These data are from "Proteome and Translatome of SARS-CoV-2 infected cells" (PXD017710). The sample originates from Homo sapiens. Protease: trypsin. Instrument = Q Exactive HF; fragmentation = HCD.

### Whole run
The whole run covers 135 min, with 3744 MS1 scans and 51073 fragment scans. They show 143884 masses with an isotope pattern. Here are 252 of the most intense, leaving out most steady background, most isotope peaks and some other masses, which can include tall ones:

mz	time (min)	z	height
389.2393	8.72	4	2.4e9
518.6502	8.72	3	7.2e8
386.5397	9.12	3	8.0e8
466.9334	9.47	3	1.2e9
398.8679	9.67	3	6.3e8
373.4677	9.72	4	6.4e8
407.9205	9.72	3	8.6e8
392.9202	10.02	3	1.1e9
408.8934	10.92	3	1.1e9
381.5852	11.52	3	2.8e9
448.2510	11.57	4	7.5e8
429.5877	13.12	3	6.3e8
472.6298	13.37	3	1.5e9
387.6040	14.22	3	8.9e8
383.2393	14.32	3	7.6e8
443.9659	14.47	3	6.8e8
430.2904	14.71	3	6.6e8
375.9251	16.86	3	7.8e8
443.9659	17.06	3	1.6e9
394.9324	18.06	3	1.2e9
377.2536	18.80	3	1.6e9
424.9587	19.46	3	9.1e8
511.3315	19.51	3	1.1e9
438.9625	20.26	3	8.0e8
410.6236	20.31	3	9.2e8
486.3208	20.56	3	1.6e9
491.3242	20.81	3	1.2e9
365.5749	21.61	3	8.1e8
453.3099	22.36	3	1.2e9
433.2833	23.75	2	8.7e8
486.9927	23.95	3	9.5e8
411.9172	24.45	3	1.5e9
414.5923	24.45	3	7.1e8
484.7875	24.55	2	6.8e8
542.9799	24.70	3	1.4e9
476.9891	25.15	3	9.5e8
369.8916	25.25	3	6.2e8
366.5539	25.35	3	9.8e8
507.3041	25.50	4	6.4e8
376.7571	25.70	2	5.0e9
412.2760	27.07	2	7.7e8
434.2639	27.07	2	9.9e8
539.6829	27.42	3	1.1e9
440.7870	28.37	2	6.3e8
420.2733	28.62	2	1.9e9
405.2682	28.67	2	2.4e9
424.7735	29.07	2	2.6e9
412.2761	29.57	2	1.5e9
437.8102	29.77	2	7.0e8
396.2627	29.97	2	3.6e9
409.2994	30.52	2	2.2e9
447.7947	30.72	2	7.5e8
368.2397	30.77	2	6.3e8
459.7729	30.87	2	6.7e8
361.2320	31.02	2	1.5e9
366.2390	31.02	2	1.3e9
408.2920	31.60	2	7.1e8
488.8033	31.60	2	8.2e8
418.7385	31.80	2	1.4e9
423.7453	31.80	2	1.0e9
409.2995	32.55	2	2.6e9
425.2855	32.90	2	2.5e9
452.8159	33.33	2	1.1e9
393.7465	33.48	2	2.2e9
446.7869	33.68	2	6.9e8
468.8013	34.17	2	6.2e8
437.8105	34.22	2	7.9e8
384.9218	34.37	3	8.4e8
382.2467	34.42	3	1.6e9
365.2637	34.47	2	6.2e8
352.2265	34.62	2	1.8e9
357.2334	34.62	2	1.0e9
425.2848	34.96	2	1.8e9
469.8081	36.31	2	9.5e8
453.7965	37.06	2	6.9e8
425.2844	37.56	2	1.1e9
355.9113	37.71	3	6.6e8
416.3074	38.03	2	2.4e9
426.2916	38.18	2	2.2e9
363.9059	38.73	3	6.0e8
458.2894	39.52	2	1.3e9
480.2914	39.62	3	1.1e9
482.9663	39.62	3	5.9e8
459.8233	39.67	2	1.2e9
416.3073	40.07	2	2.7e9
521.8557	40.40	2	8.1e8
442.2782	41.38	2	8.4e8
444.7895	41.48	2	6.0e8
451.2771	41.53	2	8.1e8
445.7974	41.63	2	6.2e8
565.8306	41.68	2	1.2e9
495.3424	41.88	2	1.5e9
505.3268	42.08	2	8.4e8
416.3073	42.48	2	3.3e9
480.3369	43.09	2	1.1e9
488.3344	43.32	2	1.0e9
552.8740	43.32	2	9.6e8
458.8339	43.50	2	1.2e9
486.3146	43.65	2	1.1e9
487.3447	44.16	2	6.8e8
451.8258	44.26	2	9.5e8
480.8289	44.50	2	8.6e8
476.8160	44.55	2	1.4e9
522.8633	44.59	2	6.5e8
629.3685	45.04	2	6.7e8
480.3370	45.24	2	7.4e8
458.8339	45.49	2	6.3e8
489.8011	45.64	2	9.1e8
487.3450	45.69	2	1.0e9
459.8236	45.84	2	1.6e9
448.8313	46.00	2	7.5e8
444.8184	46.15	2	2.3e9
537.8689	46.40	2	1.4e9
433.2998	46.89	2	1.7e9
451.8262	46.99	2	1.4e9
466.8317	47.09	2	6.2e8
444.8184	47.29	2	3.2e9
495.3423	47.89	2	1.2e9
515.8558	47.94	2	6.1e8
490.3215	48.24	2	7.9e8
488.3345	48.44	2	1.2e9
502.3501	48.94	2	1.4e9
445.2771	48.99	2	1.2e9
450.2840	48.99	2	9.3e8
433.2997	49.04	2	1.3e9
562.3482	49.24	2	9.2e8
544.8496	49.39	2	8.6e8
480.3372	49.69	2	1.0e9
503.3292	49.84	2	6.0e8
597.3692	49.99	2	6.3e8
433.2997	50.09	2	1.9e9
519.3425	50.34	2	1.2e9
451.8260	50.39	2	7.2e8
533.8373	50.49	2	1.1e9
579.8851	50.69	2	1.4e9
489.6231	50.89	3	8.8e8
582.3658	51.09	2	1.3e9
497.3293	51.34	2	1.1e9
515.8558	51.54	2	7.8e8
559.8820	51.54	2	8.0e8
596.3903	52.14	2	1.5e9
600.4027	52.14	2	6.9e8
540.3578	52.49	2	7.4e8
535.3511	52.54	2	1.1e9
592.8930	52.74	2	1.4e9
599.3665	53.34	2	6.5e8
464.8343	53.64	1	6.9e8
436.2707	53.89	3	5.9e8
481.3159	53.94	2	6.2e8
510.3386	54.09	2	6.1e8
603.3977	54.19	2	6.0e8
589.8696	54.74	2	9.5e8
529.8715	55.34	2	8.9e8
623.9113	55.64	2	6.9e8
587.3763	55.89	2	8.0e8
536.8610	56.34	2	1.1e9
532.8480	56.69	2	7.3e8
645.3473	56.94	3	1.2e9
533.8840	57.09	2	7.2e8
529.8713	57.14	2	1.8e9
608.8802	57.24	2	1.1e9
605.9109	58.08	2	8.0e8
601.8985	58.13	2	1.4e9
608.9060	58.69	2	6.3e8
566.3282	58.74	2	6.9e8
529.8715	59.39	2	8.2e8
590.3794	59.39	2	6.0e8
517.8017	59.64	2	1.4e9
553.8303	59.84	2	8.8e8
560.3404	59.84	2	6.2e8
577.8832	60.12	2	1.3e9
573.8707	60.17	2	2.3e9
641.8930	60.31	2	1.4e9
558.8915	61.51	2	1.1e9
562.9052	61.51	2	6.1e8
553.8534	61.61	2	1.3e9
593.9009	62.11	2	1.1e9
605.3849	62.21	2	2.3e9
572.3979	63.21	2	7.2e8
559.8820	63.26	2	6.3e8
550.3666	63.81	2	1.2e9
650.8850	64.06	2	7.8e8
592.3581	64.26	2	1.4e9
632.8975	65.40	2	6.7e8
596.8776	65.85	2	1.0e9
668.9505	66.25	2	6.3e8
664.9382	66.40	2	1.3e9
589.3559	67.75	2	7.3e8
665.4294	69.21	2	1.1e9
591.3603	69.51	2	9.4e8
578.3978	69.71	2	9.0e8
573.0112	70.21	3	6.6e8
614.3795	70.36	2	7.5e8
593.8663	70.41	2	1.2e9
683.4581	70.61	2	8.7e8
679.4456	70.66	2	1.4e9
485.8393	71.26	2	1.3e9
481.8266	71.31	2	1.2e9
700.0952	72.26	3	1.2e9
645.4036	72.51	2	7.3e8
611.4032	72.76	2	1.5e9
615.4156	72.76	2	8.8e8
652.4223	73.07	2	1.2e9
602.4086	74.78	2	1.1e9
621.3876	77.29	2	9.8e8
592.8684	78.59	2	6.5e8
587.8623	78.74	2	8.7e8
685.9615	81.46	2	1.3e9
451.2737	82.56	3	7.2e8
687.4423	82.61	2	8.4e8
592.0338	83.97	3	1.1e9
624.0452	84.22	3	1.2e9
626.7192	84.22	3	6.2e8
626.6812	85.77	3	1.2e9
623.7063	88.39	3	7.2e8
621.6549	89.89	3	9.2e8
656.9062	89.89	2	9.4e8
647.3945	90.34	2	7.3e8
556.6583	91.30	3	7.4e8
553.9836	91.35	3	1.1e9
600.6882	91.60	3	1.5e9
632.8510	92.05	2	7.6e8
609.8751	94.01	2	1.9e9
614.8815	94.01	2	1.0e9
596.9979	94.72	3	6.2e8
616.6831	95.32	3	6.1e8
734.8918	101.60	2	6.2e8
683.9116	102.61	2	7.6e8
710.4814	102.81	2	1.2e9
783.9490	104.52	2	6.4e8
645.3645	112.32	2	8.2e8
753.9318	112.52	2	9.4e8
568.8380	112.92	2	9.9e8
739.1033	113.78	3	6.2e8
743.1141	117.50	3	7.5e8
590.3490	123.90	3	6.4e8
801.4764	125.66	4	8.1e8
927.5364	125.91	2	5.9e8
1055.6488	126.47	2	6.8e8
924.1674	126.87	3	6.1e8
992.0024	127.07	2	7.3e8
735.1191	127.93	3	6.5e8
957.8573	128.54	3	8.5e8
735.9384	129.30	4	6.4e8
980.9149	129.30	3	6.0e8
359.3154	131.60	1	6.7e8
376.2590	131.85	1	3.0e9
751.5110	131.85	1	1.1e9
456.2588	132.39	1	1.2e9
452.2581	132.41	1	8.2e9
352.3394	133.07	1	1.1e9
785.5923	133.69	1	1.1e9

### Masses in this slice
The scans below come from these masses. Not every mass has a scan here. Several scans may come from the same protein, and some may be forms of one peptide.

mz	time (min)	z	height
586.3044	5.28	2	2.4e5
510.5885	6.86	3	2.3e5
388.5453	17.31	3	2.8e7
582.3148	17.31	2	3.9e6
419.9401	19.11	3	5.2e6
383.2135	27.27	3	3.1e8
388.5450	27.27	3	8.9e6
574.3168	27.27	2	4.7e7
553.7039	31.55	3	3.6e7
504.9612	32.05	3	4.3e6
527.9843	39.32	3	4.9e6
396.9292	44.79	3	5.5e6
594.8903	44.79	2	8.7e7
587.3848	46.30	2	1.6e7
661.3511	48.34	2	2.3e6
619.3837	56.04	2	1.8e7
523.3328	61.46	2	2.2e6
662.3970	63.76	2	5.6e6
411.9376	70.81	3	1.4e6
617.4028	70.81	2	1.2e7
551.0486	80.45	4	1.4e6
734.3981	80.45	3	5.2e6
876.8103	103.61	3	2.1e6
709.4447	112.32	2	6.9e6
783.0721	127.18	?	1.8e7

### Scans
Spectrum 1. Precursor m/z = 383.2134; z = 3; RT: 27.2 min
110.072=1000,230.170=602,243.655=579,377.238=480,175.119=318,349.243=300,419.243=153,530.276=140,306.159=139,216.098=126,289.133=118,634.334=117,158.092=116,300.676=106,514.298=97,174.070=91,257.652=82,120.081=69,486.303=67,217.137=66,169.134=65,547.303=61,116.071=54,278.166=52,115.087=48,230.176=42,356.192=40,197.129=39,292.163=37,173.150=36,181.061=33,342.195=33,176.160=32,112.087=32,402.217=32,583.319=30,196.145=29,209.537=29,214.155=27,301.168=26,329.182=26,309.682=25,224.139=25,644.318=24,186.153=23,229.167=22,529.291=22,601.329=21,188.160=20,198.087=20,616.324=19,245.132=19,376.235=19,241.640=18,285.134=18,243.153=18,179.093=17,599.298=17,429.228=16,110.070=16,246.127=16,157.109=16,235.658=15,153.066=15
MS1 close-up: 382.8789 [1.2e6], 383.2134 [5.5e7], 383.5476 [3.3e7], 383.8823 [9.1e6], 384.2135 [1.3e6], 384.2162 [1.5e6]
Sequence: (tmt)-FHSQLMR
Estimated confidence: 0.99
Lower-ranked matches: none
Fragment ions: 110.072 is imm. H | 230.170 is intact tag | 377.238 is b1 | 175.119 is y1 | 349.243 is a1 | 419.243 is y3 | 530.276 is y4-17 | 306.159 is y2 | 216.098 is int(SQ) | 289.133 is y2-17 | 634.334 is y5 | 158.092 is y1-17 | 514.298 is b2 | 257.652 is b2^2+ | 120.081 is imm. F | 486.303 is a2 | 217.137 is int(LM-28) | 547.303 is y4 | 356.192 is b4-18^2+ | 292.163 is b3-18^2+ | 112.087 is imm. R-17 | 402.217 is y3-17 | 583.319 is b3-18 | 301.168 is b3^2+ | 329.182 is int(SQL) | 529.291 is y4-18 | 601.329 is b3 | 198.087 is int(SQ-18) | 616.324 is y5-18 | 245.132 is int(LM) | 157.109 is y1-18

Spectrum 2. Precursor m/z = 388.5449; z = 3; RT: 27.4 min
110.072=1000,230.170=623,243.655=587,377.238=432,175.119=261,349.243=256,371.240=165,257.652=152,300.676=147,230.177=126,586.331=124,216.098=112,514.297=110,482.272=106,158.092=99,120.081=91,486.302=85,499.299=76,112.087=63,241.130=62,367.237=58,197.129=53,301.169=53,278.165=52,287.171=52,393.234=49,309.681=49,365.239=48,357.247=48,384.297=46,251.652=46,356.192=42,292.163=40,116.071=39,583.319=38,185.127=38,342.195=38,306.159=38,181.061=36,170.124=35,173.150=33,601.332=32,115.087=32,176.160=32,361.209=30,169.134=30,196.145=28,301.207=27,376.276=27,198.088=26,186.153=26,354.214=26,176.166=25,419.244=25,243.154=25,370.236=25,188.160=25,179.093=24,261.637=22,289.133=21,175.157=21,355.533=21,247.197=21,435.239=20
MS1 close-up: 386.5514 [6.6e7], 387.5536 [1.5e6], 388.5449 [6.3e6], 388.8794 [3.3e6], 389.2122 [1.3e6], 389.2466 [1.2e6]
Against scan 1, this peptide measures about 15.99 Da heavier. Recurring here: scan 1's b1, b2, b2^2+, b3, b3^2+ and y1. Moved by the same mass: that scan's y3 to 435.239.
Sequence: (tmt)-FHSQLM(ox)R
Estimated confidence: 0.90
Lower-ranked matches: none
Fragment ions: 110.072 is imm. H | 230.170 is intact tag | 377.238 is b1 | 175.119 is y1 | 349.243 is a1 | 371.240 is y3-64 | 257.652 is b2^2+ | 586.331 is y5-64 | 216.098 is int(SQ) | 514.297 is b2 | 158.092 is y1-17 | 120.081 is imm. F | 486.302 is a2 | 499.299 is y4-64 | 112.087 is imm. R-17 | 301.169 is b3^2+ | 356.192 is b4-18^2+ | 292.163 is b3-18^2+ | 583.319 is b3-18 | 601.332 is b3 | 198.088 is int(SQ-18) | 435.239 is y3

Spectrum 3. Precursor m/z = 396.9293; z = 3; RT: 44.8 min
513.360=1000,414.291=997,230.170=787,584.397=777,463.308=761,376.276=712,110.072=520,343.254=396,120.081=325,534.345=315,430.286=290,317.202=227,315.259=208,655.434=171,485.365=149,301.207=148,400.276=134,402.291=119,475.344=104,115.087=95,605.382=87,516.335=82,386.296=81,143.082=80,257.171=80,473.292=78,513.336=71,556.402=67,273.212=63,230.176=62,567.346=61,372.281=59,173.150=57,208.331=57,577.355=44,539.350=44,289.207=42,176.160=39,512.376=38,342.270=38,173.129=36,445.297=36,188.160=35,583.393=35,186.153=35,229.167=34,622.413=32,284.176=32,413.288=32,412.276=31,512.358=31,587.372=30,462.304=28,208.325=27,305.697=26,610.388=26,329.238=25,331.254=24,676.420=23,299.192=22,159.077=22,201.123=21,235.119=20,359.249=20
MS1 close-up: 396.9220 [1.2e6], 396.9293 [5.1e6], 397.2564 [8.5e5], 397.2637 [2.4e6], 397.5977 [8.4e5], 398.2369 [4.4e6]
Sequence: (tmt)-IAVAAASK(tmt)
Estimated confidence: 0.90
Lower-ranked matches: none
Fragment ions: 513.360 is b3 | 414.291 is b2 | 230.170 is intact tag | 584.397 is b4 | 463.308 is y2 | 376.276 is y1 | 343.254 is b1 | 534.345 is y3 | 315.259 is a1 | 655.434 is b5 | 485.365 is a3 | 115.087 is int(AA-28) | 605.382 is y4 | 516.335 is y3-18 | 386.296 is a2 | 143.082 is int(AA) | 556.402 is a4 | 445.297 is y2-18 | 587.372 is y4-18 | 676.420 is y5 | 159.077 is int(AS) | 359.249 is y1-17

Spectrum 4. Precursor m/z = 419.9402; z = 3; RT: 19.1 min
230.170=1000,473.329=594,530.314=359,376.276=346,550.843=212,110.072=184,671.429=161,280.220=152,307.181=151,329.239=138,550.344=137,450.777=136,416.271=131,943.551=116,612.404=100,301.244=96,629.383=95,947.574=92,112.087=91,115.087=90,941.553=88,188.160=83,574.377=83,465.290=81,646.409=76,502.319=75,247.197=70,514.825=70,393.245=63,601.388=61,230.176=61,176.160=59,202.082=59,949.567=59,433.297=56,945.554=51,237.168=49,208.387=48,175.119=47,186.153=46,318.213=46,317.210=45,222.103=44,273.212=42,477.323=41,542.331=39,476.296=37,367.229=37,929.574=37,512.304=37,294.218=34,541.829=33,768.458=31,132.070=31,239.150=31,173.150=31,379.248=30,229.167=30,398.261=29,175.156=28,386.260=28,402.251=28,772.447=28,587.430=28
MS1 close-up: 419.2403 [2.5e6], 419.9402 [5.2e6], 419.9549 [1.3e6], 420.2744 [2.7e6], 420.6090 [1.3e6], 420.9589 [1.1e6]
Sequence: (tmt)-VSNVRPK(tmt)
Estimated confidence: 0.99
Lower-ranked matches: none
Fragment ions: 230.170 is intact tag | 473.329 is y2 | 530.314 is b3 | 376.276 is y1 | 329.239 is b1 | 416.271 is b2 | 612.404 is y3-17 | 301.244 is a1 | 629.383 is b4 | 112.087 is imm. R-17 | 465.290 is y6^2+ | 502.319 is a3 | 393.245 is b5^2+ | 601.388 is a4 | 237.168 is y2^2+ | 929.574 is y6 | 512.304 is b3-18 | 768.458 is b5-17 | 398.261 is b2-18

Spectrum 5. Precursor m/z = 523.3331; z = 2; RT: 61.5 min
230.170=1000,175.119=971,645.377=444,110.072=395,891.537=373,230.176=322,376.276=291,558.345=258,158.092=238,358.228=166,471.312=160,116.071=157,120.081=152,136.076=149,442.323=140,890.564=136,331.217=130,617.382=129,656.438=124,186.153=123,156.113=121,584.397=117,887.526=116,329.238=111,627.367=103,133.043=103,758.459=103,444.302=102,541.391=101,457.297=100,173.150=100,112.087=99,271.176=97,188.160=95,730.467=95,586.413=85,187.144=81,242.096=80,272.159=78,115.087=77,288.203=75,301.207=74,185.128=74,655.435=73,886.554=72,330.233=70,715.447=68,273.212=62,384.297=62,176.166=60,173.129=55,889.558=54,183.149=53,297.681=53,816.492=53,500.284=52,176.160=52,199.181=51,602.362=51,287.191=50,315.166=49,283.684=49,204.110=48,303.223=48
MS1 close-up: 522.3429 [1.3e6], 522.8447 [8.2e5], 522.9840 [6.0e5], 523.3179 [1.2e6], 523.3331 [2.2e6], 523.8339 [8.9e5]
Sequence: (tmt)-TLNSLLR
Estimated confidence: 0.90
Lower-ranked matches: none
Fragment ions: 230.170 is intact tag | 175.119 is y1 | 645.377 is b4 | 558.345 is b3 | 158.092 is y1-17 | 358.228 is y6^2+ | 331.217 is b1 | 617.382 is a4 | 627.367 is b4-18 | 758.459 is b5 | 444.302 is b2 | 112.087 is imm. R-17 | 271.176 is y2-17 | 730.467 is a5 | 288.203 is y2 | 715.447 is y6 | 602.362 is y5 | 315.166 is int(LNS) | 303.223 is a1

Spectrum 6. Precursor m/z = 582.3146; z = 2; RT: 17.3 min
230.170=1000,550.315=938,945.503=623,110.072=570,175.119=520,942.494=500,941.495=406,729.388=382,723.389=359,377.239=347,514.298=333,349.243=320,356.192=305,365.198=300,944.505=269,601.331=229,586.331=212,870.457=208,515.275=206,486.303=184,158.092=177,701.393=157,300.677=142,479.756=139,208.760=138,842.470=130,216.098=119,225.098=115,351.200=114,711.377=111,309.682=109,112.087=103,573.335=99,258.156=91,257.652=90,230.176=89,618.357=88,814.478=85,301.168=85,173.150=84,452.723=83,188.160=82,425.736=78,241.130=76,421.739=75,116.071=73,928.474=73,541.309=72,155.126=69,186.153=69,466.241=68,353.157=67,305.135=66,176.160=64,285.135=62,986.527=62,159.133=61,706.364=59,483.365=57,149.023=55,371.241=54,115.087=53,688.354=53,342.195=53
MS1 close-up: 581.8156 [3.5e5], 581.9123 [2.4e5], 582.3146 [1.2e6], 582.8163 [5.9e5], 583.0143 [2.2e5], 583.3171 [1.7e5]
The same neutral mass as scan 2, at another charge, but 10 min earlier. The peaks in common include scan 2's b1, b2, b3 and y1.
Sequence: (tmt)-FHSQLM(ox)R
Estimated confidence: 0.98
Lower-ranked matches: none
Fragment ions: 230.170 is intact tag | 550.315 is prec-64^2+ | 110.072 is imm. H | 175.119 is y1 | 729.388 is b4 | 723.389 is y6-64 | 377.239 is b1 | 514.298 is b2 | 349.243 is a1 | 356.192 is b4-18^2+ | 365.198 is b4^2+ | 601.331 is b3 | 586.331 is y5-64 | 486.303 is a2 | 158.092 is y1-17 | 701.393 is a4 | 842.470 is b5 | 711.377 is b4-18 | 112.087 is imm. R-17 | 573.335 is a3 | 258.156 is y2-64 | 814.478 is a5 | 421.739 is b5^2+ | 466.241 is int(HSQL) | 353.157 is int(HSQ) | 371.241 is y3-64

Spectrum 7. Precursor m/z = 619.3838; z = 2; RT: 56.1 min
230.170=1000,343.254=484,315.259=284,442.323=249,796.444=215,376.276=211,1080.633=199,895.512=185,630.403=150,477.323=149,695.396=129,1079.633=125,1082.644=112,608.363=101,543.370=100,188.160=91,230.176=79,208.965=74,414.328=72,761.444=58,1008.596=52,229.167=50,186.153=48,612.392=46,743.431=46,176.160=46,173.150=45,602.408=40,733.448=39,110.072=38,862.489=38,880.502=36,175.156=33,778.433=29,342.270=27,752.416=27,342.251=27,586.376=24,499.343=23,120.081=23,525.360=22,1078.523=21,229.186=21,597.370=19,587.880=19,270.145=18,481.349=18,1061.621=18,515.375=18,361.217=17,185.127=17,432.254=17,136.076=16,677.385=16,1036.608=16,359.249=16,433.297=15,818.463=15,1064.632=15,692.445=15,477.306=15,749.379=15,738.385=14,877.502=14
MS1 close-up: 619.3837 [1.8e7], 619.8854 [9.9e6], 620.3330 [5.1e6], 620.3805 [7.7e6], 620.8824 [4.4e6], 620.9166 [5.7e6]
Sequence: (tmt)-LVTSMTK(tmt)
Estimated confidence: 0.99
Lower-ranked matches: none
Fragment ions: 230.170 is intact tag | 343.254 is b1 | 315.259 is a1 | 442.323 is b2 | 796.444 is y5 | 376.276 is y1 | 895.512 is y6 | 630.403 is b4 | 477.323 is y2 | 695.396 is y4 | 608.363 is y3 | 543.370 is b3 | 414.328 is a2 | 761.444 is b5 | 612.392 is b4-18 | 743.431 is b5-18 | 602.408 is a4 | 733.448 is a5 | 862.489 is b6 | 778.433 is y5-18 | 525.360 is b3-18 | 515.375 is a3 | 677.385 is y4-18 | 359.249 is y1-17 | 877.502 is y6-18

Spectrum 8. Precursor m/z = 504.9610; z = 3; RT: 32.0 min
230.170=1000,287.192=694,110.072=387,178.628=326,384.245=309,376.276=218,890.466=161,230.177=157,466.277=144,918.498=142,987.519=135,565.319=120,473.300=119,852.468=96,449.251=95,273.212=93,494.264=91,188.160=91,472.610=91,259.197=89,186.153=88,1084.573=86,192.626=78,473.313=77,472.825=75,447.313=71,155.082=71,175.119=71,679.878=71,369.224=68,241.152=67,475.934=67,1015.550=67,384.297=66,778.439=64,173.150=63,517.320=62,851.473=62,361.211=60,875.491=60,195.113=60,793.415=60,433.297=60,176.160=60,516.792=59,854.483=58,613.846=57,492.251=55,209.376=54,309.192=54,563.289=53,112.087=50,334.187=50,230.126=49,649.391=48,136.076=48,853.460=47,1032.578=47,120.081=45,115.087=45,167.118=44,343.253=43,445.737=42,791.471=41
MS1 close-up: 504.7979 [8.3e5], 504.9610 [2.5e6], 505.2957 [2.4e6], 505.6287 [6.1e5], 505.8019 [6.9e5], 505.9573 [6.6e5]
Sequence: (tmt)-GPPGLAWPPVHR
Estimated confidence: 0.90
Lower-ranked matches: none
Fragment ions: 230.170 is intact tag | 287.192 is b1 | 110.072 is imm. H | 384.245 is b2 | 565.319 is y10^2+ | 259.197 is a1 | 175.119 is y1 | 1015.550 is y9-17 | 516.792 is y9^2+ | 613.846 is y11^2+ | 112.087 is imm. R-17 | 334.187 is int(PVH) | 1032.578 is y9

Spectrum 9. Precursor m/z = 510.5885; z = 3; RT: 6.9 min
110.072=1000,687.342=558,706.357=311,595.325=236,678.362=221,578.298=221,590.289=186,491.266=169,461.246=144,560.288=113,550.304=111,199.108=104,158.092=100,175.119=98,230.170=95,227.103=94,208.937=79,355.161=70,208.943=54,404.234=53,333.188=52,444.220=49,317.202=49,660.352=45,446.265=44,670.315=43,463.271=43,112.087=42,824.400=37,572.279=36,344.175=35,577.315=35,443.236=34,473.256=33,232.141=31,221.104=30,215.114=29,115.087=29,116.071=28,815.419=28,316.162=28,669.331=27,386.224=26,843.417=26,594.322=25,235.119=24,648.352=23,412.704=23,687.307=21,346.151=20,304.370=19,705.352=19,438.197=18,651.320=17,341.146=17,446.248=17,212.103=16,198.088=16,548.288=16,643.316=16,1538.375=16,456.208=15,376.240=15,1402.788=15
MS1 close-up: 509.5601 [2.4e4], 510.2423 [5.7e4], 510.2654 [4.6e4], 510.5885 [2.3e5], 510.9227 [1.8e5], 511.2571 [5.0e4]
Sequence: (tmt)-SSSSQHPEQTGR
Estimated confidence: 0.99
Lower-ranked matches: none
Fragment ions: 110.072 is imm. H | 687.342 is y6 | 706.357 is b5 | 678.362 is a5 | 578.298 is b4 | 590.289 is y5 | 491.266 is b3 | 461.246 is y4 | 560.288 is b4-18 | 550.304 is a4 | 199.108 is int(PE-28) | 158.092 is y1-17 | 175.119 is y1 | 230.170 is intact tag | 227.103 is int(PE) | 355.161 is int(PEQ) | 404.234 is b2 | 333.188 is y3 | 444.220 is y4-17 | 317.202 is b1 | 670.315 is y6-17 | 463.271 is a3 | 112.087 is imm. R-17 | 824.400 is y7 | 572.279 is y5-18 | 344.175 is y6^2+ | 443.236 is y4-18 | 473.256 is b3-18 | 232.141 is y2 | 215.114 is y2-17 | 815.419 is a6 | 316.162 is y3-17 | 669.331 is y6-18 | 386.224 is b2-18 | 843.417 is b6 | 235.119 is int(HP) | 412.704 is y7^2+ | 456.208 is int(PEQT) | 376.240 is a2

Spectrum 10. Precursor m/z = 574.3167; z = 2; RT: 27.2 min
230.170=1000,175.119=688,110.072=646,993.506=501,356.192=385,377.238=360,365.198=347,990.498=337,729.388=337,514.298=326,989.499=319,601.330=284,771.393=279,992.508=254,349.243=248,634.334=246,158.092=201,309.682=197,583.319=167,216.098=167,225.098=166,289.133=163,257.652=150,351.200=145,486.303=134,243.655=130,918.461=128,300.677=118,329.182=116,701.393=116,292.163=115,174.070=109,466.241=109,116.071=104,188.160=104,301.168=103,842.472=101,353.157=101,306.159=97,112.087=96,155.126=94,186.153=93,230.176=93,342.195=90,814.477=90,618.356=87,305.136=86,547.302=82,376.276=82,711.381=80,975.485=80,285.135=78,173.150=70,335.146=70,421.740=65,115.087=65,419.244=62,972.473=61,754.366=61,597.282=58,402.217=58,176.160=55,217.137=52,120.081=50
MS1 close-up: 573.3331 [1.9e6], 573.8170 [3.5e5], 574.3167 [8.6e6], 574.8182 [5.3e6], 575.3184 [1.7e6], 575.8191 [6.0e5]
Same neutral mass as scan 1, in a different charge state and at about the same time. Recurring here: that scan's b1, b2, b3, y1, y2, y3, y4 and y5.
Sequence: (tmt)-FHSQLMR
Estimated confidence: 0.99
Lower-ranked matches: none
Fragment ions: 230.170 is intact tag | 175.119 is y1 | 110.072 is imm. H | 356.192 is b4-18^2+ | 377.238 is b1 | 365.198 is b4^2+ | 729.388 is b4 | 514.298 is b2 | 601.330 is b3 | 771.393 is y6 | 349.243 is a1 | 634.334 is y5 | 158.092 is y1-17 | 583.319 is b3-18 | 216.098 is int(SQ) | 225.098 is int(HS) | 289.133 is y2-17 | 486.303 is a2 | 329.182 is int(SQL) | 701.393 is a4 | 466.241 is int(HSQL) | 842.472 is b5 | 353.157 is int(HSQ) | 306.159 is y2 | 112.087 is imm. R-17 | 814.477 is a5 | 547.302 is y4 | 711.381 is b4-18 | 335.146 is int(HSQ-18) | 421.740 is b5^2+ | 419.244 is y3 | 754.366 is y6-17 | 402.217 is y3-17 | 120.081 is imm. F

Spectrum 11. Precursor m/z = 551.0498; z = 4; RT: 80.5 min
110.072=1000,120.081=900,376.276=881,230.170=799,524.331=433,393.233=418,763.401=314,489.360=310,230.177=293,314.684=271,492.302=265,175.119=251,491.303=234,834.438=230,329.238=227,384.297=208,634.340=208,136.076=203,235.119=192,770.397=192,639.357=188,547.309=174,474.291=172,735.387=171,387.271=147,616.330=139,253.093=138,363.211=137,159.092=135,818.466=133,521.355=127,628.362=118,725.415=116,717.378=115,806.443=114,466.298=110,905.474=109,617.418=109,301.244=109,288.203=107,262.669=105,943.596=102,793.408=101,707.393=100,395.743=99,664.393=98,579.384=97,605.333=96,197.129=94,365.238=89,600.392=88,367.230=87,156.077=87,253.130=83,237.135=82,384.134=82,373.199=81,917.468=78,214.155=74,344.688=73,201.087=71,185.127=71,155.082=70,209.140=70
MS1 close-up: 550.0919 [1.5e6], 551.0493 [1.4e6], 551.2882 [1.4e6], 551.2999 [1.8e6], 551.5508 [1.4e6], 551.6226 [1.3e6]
Sequence: (tmt)-VYWDNGAQIISPHDK(tmt)
Estimated confidence: 0.99
Lower-ranked matches: none
Fragment ions: 110.072 is imm. H | 376.276 is y1 | 230.170 is intact tag | 314.684 is y3^2+ | 492.302 is b2 | 491.303 is y2 | 329.238 is b1 | 136.076 is imm. Y | 639.357 is y10-17^2+ | 474.291 is b2-18 | 363.211 is y4^2+ | 159.092 is imm. W | 628.362 is y3 | 725.415 is y4 | 301.244 is a1 | 793.408 is b4

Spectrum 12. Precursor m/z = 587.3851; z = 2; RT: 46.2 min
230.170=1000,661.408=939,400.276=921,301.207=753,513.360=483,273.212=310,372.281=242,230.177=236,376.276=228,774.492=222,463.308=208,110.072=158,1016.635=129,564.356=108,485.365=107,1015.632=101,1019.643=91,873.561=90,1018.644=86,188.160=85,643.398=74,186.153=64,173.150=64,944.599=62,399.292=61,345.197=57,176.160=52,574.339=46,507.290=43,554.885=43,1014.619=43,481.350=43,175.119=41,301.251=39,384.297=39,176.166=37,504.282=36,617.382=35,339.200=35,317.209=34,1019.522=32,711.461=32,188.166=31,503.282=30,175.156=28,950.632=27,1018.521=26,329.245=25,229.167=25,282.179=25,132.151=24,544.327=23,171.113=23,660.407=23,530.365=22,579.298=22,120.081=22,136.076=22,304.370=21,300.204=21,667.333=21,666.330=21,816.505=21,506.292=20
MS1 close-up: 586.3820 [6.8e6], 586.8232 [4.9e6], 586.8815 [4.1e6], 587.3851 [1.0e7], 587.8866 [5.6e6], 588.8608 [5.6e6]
Sequence: (tmt)-AVLPTSK(tmt)
Estimated confidence: 0.99
Lower-ranked matches: none
Fragment ions: 230.170 is intact tag | 661.408 is y4 | 400.276 is b2 | 301.207 is b1 | 513.360 is b3 | 273.212 is a1 | 372.281 is a2 | 376.276 is y1 | 774.492 is y5 | 463.308 is y2 | 564.356 is y3 | 485.365 is a3 | 873.561 is y6 | 643.398 is y4-18 | 711.461 is b5

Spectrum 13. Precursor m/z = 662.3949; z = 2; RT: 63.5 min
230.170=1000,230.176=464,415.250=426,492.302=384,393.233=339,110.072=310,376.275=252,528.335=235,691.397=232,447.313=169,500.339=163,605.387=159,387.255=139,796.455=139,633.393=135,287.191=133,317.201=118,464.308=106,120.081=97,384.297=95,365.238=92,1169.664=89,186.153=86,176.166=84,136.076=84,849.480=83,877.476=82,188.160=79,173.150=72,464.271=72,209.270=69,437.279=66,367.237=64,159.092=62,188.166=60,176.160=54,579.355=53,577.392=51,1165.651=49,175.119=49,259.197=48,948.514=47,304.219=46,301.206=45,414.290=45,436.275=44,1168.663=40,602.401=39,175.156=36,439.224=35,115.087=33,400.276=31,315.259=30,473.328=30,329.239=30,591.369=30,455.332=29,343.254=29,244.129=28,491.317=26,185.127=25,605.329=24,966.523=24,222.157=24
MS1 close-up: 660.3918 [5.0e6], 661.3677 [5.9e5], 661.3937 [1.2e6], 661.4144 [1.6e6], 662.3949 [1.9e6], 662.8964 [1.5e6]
Sequence: (tmt)-GQIYWAK(tmt)
Estimated confidence: 0.99
Lower-ranked matches: none
Fragment ions: 230.170 is intact tag | 415.250 is b2 | 376.275 is y1 | 528.335 is b3 | 691.397 is b4 | 447.313 is y2 | 500.339 is a3 | 387.255 is a2 | 796.455 is y4 | 633.393 is y3 | 287.191 is b1 | 136.076 is imm. Y | 849.480 is a5 | 877.476 is b5 | 159.092 is imm. W | 259.197 is a1 | 948.514 is b6

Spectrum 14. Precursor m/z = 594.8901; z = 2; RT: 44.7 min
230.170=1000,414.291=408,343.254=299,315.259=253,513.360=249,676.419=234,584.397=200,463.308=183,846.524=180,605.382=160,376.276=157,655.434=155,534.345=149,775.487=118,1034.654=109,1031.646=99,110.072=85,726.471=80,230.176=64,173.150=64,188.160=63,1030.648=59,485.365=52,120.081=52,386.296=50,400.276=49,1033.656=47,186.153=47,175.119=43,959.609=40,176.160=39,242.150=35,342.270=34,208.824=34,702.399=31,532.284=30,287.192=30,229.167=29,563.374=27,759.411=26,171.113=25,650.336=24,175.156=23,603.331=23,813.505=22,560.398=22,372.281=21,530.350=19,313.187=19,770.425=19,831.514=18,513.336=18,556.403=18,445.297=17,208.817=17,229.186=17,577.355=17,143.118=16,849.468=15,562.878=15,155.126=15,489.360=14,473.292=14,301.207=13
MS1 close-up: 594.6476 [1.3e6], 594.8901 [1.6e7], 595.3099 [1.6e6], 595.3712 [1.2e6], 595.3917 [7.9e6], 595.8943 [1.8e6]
Same neutral mass as scan 3, in a different charge state and at about the same time. Shared peaks include that scan's b3, b4, b5, y1, y2, y3, y4 and y5.
Sequence: (tmt)-IAVAAASK(tmt)
Estimated confidence: 0.90
Lower-ranked matches: none
Fragment ions: 230.170 is intact tag | 414.291 is b2 | 343.254 is b1 | 315.259 is a1 | 513.360 is b3 | 676.419 is y5 | 584.397 is b4 | 463.308 is y2 | 846.524 is y7 | 605.382 is y4 | 376.276 is y1 | 655.434 is b5 | 534.345 is y3 | 775.487 is y6 | 726.471 is b6 | 485.365 is a3 | 386.296 is a2 | 242.150 is int(AVA) | 171.113 is int(AV) | 813.505 is b7 | 313.187 is int(AVAA) | 556.403 is a4 | 445.297 is y2-18 | 143.118 is int(AV-28)

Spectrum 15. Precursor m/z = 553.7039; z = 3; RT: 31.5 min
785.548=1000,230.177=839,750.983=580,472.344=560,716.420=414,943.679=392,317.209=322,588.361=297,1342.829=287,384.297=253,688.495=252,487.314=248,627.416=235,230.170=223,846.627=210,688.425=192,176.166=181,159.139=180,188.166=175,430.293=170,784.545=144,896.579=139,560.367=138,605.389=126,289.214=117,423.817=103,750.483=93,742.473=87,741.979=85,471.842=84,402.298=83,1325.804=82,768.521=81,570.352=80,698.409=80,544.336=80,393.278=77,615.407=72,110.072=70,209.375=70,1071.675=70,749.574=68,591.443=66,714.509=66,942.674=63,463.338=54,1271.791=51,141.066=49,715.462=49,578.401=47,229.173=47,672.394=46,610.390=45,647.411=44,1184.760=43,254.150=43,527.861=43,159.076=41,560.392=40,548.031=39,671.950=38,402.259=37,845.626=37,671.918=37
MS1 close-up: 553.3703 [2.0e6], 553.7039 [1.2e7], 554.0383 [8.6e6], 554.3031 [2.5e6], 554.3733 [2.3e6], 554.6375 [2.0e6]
Sequence: no reliable match

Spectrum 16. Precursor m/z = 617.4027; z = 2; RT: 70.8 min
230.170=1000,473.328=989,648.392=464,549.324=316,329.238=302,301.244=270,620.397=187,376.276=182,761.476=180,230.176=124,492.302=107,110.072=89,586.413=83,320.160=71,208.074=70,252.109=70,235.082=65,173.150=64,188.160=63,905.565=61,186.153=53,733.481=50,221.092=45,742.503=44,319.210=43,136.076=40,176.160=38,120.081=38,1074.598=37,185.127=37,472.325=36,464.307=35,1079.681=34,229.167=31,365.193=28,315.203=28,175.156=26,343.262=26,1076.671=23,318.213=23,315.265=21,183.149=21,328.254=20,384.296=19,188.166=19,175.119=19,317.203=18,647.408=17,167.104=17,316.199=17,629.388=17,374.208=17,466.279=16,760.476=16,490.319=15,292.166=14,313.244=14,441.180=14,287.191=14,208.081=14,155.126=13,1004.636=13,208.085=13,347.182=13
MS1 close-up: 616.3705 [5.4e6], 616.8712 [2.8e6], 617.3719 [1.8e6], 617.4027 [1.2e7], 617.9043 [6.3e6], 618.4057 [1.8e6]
Sequence: (tmt)-VYGVIPK(tmt)
Estimated confidence: 0.99
Lower-ranked matches: none
Fragment ions: 230.170 is intact tag | 473.328 is y2 | 648.392 is b4 | 549.324 is b3 | 329.238 is b1 | 301.244 is a1 | 620.397 is a4 | 376.276 is y1 | 761.476 is b5 | 492.302 is b2 | 586.413 is y3 | 320.160 is int(YGV) | 905.565 is y6 | 733.481 is a5 | 221.092 is int(YG) | 742.503 is y5 | 136.076 is imm. Y | 464.307 is a2

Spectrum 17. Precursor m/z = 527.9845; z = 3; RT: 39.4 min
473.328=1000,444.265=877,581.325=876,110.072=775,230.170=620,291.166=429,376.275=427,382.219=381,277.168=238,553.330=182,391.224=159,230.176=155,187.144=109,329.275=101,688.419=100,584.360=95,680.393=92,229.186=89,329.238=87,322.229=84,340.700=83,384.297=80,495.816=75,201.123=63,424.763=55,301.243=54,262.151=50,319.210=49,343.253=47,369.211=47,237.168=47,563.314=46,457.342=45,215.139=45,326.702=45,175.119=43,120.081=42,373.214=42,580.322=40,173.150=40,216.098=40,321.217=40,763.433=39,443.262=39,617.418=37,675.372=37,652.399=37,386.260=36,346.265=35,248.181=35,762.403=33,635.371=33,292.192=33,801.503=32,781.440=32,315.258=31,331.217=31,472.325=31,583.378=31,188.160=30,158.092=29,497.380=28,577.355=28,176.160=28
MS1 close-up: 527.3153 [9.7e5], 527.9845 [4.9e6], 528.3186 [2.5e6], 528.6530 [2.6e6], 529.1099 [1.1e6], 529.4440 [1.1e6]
Sequence: (tmt)-VN(deam)HVTLSQPK(tmt)
Estimated confidence: 0.99
Lower-ranked matches: none
Fragment ions: 473.328 is y2 | 444.265 is b2 | 581.325 is b3 | 110.072 is imm. H | 230.170 is intact tag | 291.166 is b3^2+ | 376.275 is y1 | 382.219 is b5-18^2+ | 553.330 is a3 | 391.224 is b5^2+ | 187.144 is int(TL-28) | 688.419 is y4 | 584.360 is y3-17 | 680.393 is b4 | 329.238 is b1 | 340.700 is b4^2+ | 201.123 is int(VT) | 301.243 is a1 | 237.168 is y2^2+ | 563.314 is b3-18 | 215.139 is int(TL) | 216.098 is int(SQ) | 763.433 is b5-18 | 443.262 is y6-17^2+ | 652.399 is a4 | 801.503 is y5 | 781.440 is b5 | 583.378 is y3-18

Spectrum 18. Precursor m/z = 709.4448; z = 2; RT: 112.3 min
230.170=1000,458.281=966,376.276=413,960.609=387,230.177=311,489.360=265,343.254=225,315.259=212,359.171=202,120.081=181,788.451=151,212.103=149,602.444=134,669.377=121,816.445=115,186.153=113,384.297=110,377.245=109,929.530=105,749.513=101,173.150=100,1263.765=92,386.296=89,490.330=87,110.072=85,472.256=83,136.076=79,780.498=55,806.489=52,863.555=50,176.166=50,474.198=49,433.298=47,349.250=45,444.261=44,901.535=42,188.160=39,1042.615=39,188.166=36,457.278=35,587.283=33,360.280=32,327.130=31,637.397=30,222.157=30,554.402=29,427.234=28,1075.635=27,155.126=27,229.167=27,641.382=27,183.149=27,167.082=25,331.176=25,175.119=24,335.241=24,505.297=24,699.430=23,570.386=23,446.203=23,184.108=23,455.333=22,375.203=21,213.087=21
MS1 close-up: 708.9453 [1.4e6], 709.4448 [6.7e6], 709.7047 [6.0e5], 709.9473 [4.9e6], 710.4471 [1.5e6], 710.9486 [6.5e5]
Sequence: (tmt)-LDPNFLLK(tmt)
Estimated confidence: 0.99
Lower-ranked matches: none
Fragment ions: 230.170 is intact tag | 458.281 is b2 | 376.276 is y1 | 960.609 is y6 | 489.360 is y2 | 343.254 is b1 | 315.259 is a1 | 359.171 is int(PNF) | 120.081 is imm. F | 788.451 is a5 | 212.103 is int(PN) | 602.444 is y3 | 669.377 is b4 | 816.445 is b5 | 929.530 is b6 | 749.513 is y4 | 472.256 is int(PNFL) | 863.555 is y5 | 474.198 is int(DPNF) | 901.535 is a6 | 1042.615 is b7 | 327.130 is int(DPN) | 1075.635 is y7 | 641.382 is a4 | 184.108 is int(PN-28) | 375.203 is int(NFL) | 213.087 is int(DP)

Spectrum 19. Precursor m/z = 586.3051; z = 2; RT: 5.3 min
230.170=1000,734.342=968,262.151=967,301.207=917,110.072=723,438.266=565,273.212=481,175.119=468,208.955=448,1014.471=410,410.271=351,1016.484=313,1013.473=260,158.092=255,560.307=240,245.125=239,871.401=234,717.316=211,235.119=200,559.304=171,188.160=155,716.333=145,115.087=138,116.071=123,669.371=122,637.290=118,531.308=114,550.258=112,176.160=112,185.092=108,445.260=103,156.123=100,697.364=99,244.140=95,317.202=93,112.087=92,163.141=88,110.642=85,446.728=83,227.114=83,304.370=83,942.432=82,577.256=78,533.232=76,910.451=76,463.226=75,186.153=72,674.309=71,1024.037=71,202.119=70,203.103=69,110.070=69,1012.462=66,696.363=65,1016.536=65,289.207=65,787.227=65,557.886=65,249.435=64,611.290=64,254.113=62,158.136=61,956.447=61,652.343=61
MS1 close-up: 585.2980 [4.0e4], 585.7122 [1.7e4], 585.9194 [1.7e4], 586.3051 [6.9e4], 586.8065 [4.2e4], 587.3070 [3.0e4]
Sequence: (tmt)-AHPSSGGSSR
Estimated confidence: 0.99
Lower-ranked matches: none
Fragment ions: 230.170 is intact tag | 734.342 is y8 | 262.151 is y2 | 301.207 is b1 | 110.072 is imm. H | 438.266 is b2 | 273.212 is a1 | 175.119 is y1 | 410.271 is a2 | 158.092 is y1-17 | 245.125 is y2-17 | 871.401 is y9 | 717.316 is y8-17 | 235.119 is int(HP) | 716.333 is y8-18 | 637.290 is y7 | 550.258 is y6 | 185.092 is int(PS) | 244.140 is y2-18 | 112.087 is imm. R-17 | 446.728 is b8-18^2+ | 533.232 is y6-17 | 910.451 is b8 | 463.226 is y5

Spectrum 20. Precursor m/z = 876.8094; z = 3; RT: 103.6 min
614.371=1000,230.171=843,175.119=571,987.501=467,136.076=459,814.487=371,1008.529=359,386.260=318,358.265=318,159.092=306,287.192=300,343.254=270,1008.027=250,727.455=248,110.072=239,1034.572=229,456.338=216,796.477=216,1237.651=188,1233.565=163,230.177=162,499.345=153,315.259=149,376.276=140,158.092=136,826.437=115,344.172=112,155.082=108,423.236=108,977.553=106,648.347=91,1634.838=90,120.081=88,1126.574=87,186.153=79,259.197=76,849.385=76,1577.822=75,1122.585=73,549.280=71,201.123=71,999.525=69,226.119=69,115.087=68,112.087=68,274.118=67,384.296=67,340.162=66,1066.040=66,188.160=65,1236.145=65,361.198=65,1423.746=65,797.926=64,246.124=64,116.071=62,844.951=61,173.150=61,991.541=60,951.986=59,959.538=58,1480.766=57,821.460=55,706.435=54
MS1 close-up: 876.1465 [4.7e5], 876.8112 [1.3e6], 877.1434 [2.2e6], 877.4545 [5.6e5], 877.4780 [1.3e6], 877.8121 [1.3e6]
Sequence: (tmt)-GVLDLSYGPGPSLRPQNVTSWR
Estimated confidence: 0.99
Lower-ranked matches: none
Fragment ions: 614.371 is b4 | 230.171 is intact tag | 175.119 is y1 | 987.501 is y8 | 136.076 is imm. Y | 814.487 is b6 | 1008.529 is y18^2+ M+1 | 386.260 is b2 | 358.265 is a2 | 159.092 is imm. W | 287.192 is b1 | 1008.027 is y18^2+ | 727.455 is b5 | 1034.572 is b8 | 796.477 is b6-18 | 499.345 is b3 | 158.092 is y1-17 | 826.437 is y15^2+ | 344.172 is y2-17 | 155.082 is int(GP) | 977.553 is b7 | 648.347 is y5 | 1634.838 is y15-17 | 1126.574 is y9-17 | 259.197 is a1 | 1577.822 is y14-17 | 549.280 is y4 | 201.123 is int(LS) | 226.119 is int(PQ) | 112.087 is imm. R-17 | 274.118 is int(SW) | 340.162 is int(PQN) | 361.198 is y2 | 1423.746 is y12-17 | 797.926 is y14^2+ | 246.124 is int(SW-28) | 959.538 is b7-18 | 1480.766 is y13-17 | 821.460 is b14^2+

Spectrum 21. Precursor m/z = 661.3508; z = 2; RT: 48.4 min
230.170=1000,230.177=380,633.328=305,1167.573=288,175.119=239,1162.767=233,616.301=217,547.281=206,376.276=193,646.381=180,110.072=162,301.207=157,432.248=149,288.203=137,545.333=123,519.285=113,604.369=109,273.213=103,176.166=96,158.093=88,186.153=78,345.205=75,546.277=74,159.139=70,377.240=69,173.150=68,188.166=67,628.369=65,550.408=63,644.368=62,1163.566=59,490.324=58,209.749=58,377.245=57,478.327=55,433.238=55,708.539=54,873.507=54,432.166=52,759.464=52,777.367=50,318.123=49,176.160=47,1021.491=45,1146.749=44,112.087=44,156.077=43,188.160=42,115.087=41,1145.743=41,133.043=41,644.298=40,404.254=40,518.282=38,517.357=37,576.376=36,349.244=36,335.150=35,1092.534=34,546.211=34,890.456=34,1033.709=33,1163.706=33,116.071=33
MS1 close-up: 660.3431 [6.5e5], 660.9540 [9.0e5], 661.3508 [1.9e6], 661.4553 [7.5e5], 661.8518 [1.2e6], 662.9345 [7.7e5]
Sequence: (tmt)-AMLTLNNC(cam)R
Estimated confidence: 0.99
Lower-ranked matches: none
Fragment ions: 230.170 is intact tag | 175.119 is y1 | 646.381 is b4 | 301.207 is b1 | 432.248 is b2 | 545.333 is b3 | 273.213 is a1 | 158.093 is y1-17 | 628.369 is b4-18 | 873.507 is b6 | 432.166 is y3-17 | 759.464 is b5 | 777.367 is y6 | 318.123 is y2-17 | 1021.491 is y8 | 112.087 is imm. R-17 | 133.043 is imm. C(cam) | 404.254 is a2 | 335.150 is y2 | 546.211 is y4-17 | 890.456 is y7

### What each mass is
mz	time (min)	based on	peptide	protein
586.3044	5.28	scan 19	(tmt)-AHPSSGGSSR	PGM2
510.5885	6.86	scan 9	(tmt)-SSSSQHPEQTGR	PRRC2B
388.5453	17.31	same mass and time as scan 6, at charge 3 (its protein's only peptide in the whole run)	(tmt)-FHSQLM(ox)R	SRP9 (rests on one peptide)
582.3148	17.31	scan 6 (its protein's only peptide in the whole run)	(tmt)-FHSQLM(ox)R	SRP9 (rests on one peptide)
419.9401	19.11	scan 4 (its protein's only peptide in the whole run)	(tmt)-VSNVRPK(tmt)	USP6NL (rests on one peptide)
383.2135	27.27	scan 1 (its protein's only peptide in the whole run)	(tmt)-FHSQLMR	SRP9 (rests on one peptide)
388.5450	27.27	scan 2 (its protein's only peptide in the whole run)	(tmt)-FHSQLM(ox)R	SRP9 (rests on one peptide)
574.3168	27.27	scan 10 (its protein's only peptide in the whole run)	(tmt)-FHSQLMR	SRP9 (rests on one peptide)
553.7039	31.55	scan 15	no label	-
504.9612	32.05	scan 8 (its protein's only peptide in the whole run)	(tmt)-GPPGLAWPPVHR	CIMIP2B (rests on one peptide)
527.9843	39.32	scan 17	(tmt)-VN(deam)HVTLSQPK(tmt)	B2M
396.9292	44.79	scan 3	(tmt)-IAVAAASK(tmt)	-
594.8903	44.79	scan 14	(tmt)-IAVAAASK(tmt)	-
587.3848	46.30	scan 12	(tmt)-AVLPTSK(tmt)	PGM2
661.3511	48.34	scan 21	(tmt)-AMLTLNNC(cam)R	FANCD2
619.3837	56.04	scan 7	(tmt)-LVTSMTK(tmt)	LAMB3
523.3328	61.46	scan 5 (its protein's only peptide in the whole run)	(tmt)-TLNSLLR	BICD2 (rests on one peptide)
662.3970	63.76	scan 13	(tmt)-GQIYWAK(tmt)	GPAA1
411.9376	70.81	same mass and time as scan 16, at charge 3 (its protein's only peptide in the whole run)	(tmt)-VYGVIPK(tmt)	RNASET2 (rests on one peptide)
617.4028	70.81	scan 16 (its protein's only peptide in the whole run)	(tmt)-VYGVIPK(tmt)	RNASET2 (rests on one peptide)
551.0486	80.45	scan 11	(tmt)-VYWDNGAQIISPHDK(tmt)	PGM2
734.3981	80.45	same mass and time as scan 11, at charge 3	(tmt)-VYWDNGAQIISPHDK(tmt)	PGM2
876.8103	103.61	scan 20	(tmt)-GVLDLSYGPGPSLRPQNVTSWR	PRRC2B
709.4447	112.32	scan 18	(tmt)-LDPNFLLK(tmt)	FANCD2
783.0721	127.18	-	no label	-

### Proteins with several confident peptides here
- Scans 9 and 20: 2 peptides of Protein PRRC2B (PRRC2B, Q5JSZ5). These scans cover residues 189-210 and 924-935 of its 2229 residues.
- Scans 11, 12 and 19: 3 peptides of Phosphopentomutase (PGM2, Q96G03). These scans cover residues 109-118, 176-190 and 534-540 of its 612 residues.
- Scans 18 and 21: 2 peptides of Fanconi anemia group D2 protein (FANCD2, Q9BXW9). These scans cover residues 254-261 and 1373-1381 of its 1451 residues.